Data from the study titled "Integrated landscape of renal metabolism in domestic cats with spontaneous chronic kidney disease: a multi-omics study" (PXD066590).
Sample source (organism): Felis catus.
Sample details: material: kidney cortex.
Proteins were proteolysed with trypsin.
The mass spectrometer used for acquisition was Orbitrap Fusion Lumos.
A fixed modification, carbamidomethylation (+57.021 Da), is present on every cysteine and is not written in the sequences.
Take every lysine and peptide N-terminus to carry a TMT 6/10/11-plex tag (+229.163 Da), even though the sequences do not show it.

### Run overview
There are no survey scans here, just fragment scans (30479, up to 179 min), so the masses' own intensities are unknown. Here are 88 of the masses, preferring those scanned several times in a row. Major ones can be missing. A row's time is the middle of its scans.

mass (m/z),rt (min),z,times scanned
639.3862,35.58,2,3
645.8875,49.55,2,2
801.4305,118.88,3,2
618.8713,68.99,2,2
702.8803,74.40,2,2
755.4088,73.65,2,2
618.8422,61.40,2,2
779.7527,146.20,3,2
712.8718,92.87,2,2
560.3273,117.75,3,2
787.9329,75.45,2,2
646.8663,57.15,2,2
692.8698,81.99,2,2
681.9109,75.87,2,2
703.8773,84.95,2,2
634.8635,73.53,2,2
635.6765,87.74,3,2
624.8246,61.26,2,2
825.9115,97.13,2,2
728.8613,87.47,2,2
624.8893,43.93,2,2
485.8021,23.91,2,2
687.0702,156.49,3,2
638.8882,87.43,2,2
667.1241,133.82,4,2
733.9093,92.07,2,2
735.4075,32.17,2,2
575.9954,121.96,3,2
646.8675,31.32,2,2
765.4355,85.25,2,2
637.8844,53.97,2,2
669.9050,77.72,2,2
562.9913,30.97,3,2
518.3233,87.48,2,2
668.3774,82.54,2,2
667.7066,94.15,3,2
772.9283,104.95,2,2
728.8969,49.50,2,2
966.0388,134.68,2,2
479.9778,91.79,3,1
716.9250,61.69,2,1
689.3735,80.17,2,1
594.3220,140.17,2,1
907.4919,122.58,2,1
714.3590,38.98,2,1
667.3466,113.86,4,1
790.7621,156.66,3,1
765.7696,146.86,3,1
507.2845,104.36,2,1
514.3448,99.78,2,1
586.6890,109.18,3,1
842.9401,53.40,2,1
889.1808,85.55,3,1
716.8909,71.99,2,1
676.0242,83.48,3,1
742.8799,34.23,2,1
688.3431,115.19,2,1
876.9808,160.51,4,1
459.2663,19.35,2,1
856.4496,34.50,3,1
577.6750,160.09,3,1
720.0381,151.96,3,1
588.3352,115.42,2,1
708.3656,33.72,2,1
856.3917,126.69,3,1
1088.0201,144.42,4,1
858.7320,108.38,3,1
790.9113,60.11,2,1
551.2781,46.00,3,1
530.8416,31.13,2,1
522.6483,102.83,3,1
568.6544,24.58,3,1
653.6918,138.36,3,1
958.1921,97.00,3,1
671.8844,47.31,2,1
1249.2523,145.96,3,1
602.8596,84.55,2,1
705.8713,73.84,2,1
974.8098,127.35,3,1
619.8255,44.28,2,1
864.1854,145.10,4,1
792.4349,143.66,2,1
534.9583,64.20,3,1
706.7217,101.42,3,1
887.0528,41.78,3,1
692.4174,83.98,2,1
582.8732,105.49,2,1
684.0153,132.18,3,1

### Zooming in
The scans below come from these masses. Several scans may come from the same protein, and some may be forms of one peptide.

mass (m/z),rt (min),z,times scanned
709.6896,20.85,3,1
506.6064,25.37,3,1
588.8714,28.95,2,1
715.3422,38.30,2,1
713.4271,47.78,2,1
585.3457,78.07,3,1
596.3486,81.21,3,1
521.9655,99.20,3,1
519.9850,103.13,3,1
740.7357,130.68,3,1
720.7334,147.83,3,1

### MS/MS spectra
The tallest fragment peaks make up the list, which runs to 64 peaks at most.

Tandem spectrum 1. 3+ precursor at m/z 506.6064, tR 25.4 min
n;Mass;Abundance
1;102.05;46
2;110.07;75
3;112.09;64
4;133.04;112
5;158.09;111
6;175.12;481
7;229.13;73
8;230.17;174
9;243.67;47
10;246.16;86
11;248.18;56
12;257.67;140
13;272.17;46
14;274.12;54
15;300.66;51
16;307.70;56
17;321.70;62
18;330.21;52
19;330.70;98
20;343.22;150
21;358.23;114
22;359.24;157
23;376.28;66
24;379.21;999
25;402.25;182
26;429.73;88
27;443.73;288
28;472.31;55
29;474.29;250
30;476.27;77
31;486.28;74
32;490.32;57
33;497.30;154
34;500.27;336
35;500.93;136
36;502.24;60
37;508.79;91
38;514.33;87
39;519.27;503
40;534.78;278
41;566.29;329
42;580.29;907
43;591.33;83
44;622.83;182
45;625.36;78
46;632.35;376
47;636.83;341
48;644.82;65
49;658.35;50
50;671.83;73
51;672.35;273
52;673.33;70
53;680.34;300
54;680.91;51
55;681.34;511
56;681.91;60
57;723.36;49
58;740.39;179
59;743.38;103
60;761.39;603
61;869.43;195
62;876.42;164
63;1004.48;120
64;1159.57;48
Interpretation: QRQDELCLAR (confidence 0.99)
Protein: Retinol binding protein 4 (RBP4, M5AXY1)
Peak identities: 102.05 = imm E; 112.09 = imm R-NH3; 133.04 = imm C(cam); 158.09 = y1-NH3; 175.12 = y1; 229.13 = y2-NH3; 230.17 = cleaved tag; 246.16 = y2; 257.67 = b2²⁺; 274.12 = int. LC; 321.70 = b3²⁺; 358.23 = b1; 359.24 = y3; 379.21 = b4²⁺; 443.73 = b5²⁺; 497.30 = b2-NH3; 500.27 = b6²⁺; 500.93 = precursor-NH3³⁺; 502.24 = y4-NH3; 514.33 = b2; 519.27 = y4; 580.29 = b7²⁺; 625.36 = b3-NH3; 632.35 = y5; 636.83 = b8²⁺; 672.35 = b9²⁺; 740.39 = b4-NH3; 743.38 = y6-H2O; 761.39 = y6; 869.43 = b5-NH3; 876.42 = y7; 1004.48 = y8; 1159.57 = b7

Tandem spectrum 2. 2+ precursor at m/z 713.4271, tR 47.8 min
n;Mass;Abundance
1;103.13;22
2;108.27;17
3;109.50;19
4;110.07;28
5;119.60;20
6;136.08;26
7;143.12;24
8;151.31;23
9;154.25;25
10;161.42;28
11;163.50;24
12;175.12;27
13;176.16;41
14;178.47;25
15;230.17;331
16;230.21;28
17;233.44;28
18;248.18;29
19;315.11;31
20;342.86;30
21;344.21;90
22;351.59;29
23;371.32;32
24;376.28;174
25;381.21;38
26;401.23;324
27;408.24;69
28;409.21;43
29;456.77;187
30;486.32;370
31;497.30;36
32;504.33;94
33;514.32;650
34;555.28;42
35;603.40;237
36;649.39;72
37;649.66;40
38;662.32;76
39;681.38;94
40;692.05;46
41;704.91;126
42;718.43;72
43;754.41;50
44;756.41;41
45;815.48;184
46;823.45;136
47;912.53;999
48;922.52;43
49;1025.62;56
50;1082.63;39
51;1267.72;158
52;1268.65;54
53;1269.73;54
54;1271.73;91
Interpretation: NGLPPDVQK (confidence 0.99)
Protein: Retinol binding protein 4 (RBP4, M5AXY1)
Peak identities: 230.17 = cleaved tag; 344.21 = b1; 376.28 = y1; 401.23 = b2; 408.24 = y5²⁺; 409.21 = int. PPDV; 456.77 = y6²⁺; 486.32 = a3; 497.30 = b3-NH3; 504.33 = y2; 514.32 = b3; 603.40 = y3; 704.91 = precursor-NH3²⁺; 718.43 = y4; 815.48 = y5; 823.45 = b6; 912.53 = y6; 922.52 = b7; 1025.62 = y7

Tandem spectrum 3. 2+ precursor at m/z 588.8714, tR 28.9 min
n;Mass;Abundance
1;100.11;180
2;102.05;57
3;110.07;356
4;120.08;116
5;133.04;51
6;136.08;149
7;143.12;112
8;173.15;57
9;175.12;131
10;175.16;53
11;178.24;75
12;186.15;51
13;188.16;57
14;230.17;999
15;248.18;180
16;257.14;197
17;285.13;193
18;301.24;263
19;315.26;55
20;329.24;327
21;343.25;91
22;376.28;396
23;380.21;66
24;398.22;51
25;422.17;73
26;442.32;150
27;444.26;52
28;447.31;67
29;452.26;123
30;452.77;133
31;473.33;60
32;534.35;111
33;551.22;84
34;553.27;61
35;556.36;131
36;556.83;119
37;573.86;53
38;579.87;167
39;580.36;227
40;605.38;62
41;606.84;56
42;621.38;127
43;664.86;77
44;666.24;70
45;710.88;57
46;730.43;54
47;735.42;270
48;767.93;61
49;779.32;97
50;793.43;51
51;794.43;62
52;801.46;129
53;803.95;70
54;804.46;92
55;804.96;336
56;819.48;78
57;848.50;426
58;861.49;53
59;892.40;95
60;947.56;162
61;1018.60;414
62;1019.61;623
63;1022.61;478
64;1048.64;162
Interpretation: VINSSAK (confidence 0.99)
Protein: GA binding protein transcription factor subunit alpha (GABPA, A0ABI7YEV6)
Peak identities: 230.17 = cleaved tag; 301.24 = a1; 329.24 = b1; 376.28 = y1; 442.32 = b2; 447.31 = y2; 534.35 = y3; 556.36 = b3; 579.87 = precursor-H2O²⁺; 580.36 = precursor-NH3²⁺; 621.38 = y4; 730.43 = b5; 735.42 = y5; 801.46 = b6; 848.50 = y6

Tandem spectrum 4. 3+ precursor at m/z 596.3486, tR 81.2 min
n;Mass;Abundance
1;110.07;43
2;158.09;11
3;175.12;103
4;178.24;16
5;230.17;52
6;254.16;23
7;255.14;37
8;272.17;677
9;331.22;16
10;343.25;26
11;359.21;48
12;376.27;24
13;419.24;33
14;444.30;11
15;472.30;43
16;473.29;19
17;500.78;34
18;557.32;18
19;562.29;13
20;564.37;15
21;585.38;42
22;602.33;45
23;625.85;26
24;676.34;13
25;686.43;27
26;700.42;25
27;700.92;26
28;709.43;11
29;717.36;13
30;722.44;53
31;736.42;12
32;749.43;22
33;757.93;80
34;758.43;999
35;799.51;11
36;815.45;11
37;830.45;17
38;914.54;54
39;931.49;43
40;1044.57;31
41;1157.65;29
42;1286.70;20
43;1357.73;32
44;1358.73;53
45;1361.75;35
Interpretation: ELLTLDEKDPR (confidence 0.99)
Protein: Small ribosomal subunit protein uS4 (RPS9, A0ABI8AN47)
Peak identities: 158.09 = y1-NH3; 175.12 = y1; 230.17 = cleaved tag; 254.16 = y2-H2O; 255.14 = y2-NH3; 272.17 = y2; 331.22 = a1; 359.21 = b1; 444.30 = a2; 472.30 = b2; 473.29 = int. KD; 585.38 = b3; 602.33 = int. DEK; 686.43 = b4; 700.92 = b8²⁺; 717.36 = int. DEKD; 749.43 = b9-H2O²⁺; 758.43 = b9²⁺; 799.51 = b5; 914.54 = b6

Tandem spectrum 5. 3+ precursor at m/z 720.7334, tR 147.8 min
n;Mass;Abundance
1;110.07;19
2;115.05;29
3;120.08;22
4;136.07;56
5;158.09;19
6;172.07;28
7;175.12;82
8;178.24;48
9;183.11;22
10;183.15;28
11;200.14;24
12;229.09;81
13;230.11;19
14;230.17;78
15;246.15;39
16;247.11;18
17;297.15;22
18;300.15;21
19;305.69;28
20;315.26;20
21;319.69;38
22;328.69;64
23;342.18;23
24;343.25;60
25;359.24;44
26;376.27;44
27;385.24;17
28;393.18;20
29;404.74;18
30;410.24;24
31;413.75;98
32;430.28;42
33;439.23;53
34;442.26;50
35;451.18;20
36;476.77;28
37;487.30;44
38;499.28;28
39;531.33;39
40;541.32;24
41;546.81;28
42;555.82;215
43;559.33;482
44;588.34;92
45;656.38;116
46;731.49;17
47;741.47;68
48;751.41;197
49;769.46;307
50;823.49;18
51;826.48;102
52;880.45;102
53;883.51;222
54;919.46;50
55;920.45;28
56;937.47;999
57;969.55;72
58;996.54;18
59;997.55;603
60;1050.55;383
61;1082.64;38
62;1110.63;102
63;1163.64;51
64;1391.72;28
Interpretation: LSEPLGGNLLGEYTQLAR (confidence 0.99)
Protein: CN hydrolase domain-containing protein (NIT1, A0ABI7YBL3)
Peak identities: 115.05 = int. GG; 136.07 = imm Y; 158.09 = y1-NH3; 172.07 = int. GN; 175.12 = y1; 229.09 = int. GGN; 230.11 = int. TQ; 230.17 = cleaved tag; 246.15 = y2; 300.15 = int. LGE; 315.26 = a1; 342.18 = int. LGGN; 343.25 = b1; 359.24 = y3; 393.18 = int. YTQ; 430.28 = b2; 439.23 = int. PLGGN; 451.18 = int. GEYT; 487.30 = y4; 531.33 = a3; 541.32 = b3-H2O; 559.33 = b3; 588.34 = y5; 656.38 = b4; 741.47 = a5; 751.41 = y6; 769.46 = b5; 826.48 = b6; 880.45 = y7; 883.51 = b7; 919.46 = y8-H2O; 920.45 = y8-NH3; 937.47 = y8; 969.55 = a8; 997.55 = b8; 1050.55 = y9; 1082.64 = a9; 1110.63 = b9; 1163.64 = y10; 1391.72 = y13

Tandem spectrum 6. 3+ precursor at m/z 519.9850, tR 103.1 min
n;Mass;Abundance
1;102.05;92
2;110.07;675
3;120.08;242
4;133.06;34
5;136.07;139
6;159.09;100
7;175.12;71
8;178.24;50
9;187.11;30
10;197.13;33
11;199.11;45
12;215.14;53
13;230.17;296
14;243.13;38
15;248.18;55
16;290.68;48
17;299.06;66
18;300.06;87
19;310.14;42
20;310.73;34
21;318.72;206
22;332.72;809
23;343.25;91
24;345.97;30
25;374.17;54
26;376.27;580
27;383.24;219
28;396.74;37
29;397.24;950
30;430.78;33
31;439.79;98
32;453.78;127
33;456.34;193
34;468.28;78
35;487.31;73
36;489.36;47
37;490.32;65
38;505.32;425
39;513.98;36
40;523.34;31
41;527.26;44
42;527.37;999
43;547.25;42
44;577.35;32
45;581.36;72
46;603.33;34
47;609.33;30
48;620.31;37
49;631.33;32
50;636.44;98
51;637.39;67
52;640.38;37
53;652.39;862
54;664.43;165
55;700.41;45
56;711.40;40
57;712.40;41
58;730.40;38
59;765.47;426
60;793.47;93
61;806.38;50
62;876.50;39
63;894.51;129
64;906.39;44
Interpretation: LLAHEIFEK (confidence 0.99)
Protein: ATP-dependent RNA helicase SUPV3L1, mitochondrial (SUPV3L1, A0ABI7Y7G0)
Peak identities: 102.05 = imm E; 110.07 = imm H; 120.08 = imm F; 215.14 = int. EI-CO; 230.17 = cleaved tag; 243.13 = int. EI; 332.72 = b4²⁺; 343.25 = b1; 376.27 = y1; 397.24 = b5²⁺; 453.78 = b6²⁺; 456.34 = b2; 487.31 = y2-H2O; 505.32 = y2; 513.98 = precursor-H2O³⁺; 527.26 = int. HEIF; 527.37 = b3; 636.44 = a4; 652.39 = y3; 664.43 = b4; 765.47 = y4; 793.47 = b5; 876.50 = y5-H2O; 894.51 = y5

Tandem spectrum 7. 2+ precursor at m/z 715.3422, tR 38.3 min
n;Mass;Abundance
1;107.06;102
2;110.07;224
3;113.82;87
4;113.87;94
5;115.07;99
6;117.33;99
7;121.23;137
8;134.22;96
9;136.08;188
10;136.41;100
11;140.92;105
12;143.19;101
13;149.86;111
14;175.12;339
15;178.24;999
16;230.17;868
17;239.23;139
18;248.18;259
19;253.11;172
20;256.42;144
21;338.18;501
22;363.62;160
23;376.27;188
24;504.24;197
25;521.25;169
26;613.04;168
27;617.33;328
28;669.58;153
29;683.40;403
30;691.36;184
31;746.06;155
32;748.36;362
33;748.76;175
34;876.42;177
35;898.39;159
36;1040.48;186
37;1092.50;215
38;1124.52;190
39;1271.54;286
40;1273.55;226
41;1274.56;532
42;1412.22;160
Interpretation: CNLMQSEYR (confidence 0.99)
Protein: t-SNARE coiled-coil homology domain-containing protein (STX4, A0ABI7XRM1)
Peak identities: 136.08 = imm Y; 175.12 = y1; 230.17 = cleaved tag; 338.18 = y2; 504.24 = b2; 617.33 = b3; 748.36 = b4; 876.42 = b5; 1040.48 = y8; 1092.50 = b7

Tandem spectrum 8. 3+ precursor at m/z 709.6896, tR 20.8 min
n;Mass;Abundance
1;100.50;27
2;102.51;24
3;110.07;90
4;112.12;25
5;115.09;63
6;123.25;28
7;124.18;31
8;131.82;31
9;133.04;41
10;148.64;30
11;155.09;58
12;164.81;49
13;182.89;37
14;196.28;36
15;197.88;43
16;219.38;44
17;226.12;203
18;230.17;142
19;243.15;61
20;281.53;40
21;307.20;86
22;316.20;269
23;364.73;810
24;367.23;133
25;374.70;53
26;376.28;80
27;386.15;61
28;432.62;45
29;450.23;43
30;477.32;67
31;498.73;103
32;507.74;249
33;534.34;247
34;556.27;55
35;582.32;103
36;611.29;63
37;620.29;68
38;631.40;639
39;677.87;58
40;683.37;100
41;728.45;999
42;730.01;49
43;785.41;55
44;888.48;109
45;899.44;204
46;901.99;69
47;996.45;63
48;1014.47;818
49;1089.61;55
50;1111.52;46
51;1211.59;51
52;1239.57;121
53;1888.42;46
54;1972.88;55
Interpretation: HSQTTDDPQCPPGTK (confidence 0.99)
Protein: Collagen IV NC1 domain-containing protein (COL4A1, A0ABI7WFR4)
Peak identities: 110.07 = imm H; 133.04 = imm C(cam); 226.12 = int. PQ; 230.17 = cleaved tag; 307.20 = y4-H2O²⁺; 316.20 = y4²⁺; 364.73 = y5²⁺; 367.23 = b1; 376.28 = y1; 386.15 = int. PQC; 450.23 = b6²⁺; 477.32 = y2; 498.73 = b7-H2O²⁺; 507.74 = b7²⁺; 534.34 = y3; 556.27 = b8²⁺; 582.32 = b3; 611.29 = b9-H2O²⁺; 620.29 = b9²⁺; 631.40 = y4; 683.37 = b4; 728.45 = y5; 888.48 = y6; 899.44 = b6; 996.45 = b7-H2O; 1014.47 = b7; 1111.52 = b8; 1211.59 = y9-NH3; 1239.57 = b9

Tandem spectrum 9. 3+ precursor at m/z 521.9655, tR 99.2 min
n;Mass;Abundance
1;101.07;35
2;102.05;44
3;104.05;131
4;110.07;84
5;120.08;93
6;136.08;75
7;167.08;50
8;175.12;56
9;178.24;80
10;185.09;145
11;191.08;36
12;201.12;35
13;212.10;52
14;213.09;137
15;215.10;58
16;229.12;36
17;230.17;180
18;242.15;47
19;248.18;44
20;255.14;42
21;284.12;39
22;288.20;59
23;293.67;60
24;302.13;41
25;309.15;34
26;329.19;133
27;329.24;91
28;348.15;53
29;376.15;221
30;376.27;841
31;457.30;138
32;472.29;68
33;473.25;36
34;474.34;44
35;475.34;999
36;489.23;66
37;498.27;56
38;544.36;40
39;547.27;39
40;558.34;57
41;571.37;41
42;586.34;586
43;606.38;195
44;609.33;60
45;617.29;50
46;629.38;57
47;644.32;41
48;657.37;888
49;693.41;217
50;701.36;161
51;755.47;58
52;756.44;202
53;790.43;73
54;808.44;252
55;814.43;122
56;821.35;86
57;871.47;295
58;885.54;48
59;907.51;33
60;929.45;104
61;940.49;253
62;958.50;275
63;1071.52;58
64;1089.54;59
Interpretation: VQEAVDSMVK (confidence 0.99)
Protein: Protein FAM136A (FAM136A, A0ABI7X973)
Peak identities: 101.07 = imm Q; 102.05 = imm E; 104.05 = imm M; 215.10 = int. VD; 230.17 = cleaved tag; 284.12 = int. VDS-H2O; 302.13 = int. VDS; 329.24 = b1; 376.27 = y1; 457.30 = b2; 475.34 = y2; 558.34 = a3; 586.34 = b3; 606.38 = y3; 629.38 = a4; 657.37 = b4; 693.41 = y4; 756.44 = b5; 790.43 = y5-H2O; 808.44 = y5; 871.47 = b6; 907.51 = y6; 940.49 = b7-H2O; 958.50 = b7; 1071.52 = b8-H2O; 1089.54 = b8

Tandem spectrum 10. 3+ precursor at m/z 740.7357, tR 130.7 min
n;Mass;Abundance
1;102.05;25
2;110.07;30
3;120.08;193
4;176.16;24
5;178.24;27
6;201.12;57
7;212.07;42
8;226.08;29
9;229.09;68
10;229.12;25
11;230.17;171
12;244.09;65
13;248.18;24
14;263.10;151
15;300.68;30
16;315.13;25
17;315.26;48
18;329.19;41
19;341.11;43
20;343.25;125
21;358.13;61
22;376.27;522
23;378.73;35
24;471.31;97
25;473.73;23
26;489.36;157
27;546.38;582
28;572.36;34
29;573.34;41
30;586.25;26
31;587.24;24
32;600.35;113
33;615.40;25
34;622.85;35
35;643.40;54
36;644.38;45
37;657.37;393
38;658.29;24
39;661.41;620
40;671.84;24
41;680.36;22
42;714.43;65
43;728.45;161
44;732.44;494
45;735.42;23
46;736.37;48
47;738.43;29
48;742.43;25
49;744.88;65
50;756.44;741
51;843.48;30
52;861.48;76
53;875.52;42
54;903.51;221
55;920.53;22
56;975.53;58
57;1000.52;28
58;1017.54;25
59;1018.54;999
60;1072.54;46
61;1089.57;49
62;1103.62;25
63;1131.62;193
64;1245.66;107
Interpretation: unknown

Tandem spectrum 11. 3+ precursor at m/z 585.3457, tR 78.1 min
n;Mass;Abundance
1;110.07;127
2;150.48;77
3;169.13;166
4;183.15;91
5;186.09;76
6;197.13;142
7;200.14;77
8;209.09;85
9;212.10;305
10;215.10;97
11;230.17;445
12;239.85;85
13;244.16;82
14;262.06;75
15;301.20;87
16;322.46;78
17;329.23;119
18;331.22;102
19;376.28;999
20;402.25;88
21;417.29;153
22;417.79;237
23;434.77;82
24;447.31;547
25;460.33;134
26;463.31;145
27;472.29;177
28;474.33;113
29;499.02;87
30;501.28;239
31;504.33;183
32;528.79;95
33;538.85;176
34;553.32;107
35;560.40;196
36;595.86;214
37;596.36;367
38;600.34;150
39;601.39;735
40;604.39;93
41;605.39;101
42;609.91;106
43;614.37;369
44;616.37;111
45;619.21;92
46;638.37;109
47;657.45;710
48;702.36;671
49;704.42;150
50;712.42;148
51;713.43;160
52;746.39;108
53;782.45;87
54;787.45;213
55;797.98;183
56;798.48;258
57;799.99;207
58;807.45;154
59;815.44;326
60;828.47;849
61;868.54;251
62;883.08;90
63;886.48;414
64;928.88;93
Interpretation: TQENIAPNPLAK (confidence 0.99)
Protein: Organic solute carrier partner 1 (OSCP1, A0ABI7YXZ9)
Peak identities: 230.17 = cleaved tag; 329.23 = y4²⁺; 331.22 = b1; 376.28 = y1; 447.31 = y2; 560.40 = y3; 657.45 = y4; 702.36 = b4; 787.45 = a5; 815.44 = b5; 868.54 = y6; 886.48 = b6
Likely interfering peptide: EAAIVDPVQPQK (3+), giving 501.28 = b3; 504.33 = y2; 601.39 = y3; 614.37 = b4; 713.43 = b5; 828.47 = b6

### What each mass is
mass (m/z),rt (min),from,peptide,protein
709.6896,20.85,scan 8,HSQTTDDPQCPPGTK,COL4A1
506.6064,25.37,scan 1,QRQDELCLAR,RBP4
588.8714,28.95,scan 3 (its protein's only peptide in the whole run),VINSSAK,GABPA (rests on one peptide)
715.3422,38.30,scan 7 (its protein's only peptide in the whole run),CNLMQSEYR,STX4 (rests on one peptide)
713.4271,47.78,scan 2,NGLPPDVQK,RBP4
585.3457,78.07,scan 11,TQENIAPNPLAK,OSCP1
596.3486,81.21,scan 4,ELLTLDEKDPR,RPS9
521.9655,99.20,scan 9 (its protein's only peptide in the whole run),VQEAVDSMVK,FAM136A (rests on one peptide)
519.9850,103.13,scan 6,LLAHEIFEK,SUPV3L1
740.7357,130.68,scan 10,not assigned,-
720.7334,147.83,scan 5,LSEPLGGNLLGEYTQLAR,NIT1

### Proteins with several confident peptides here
- Scans 1 and 2: 2 peptides of Retinol binding protein 4 (RBP4, M5AXY1). These scans cover residues 160-168 and 172-181 of its 201 residues.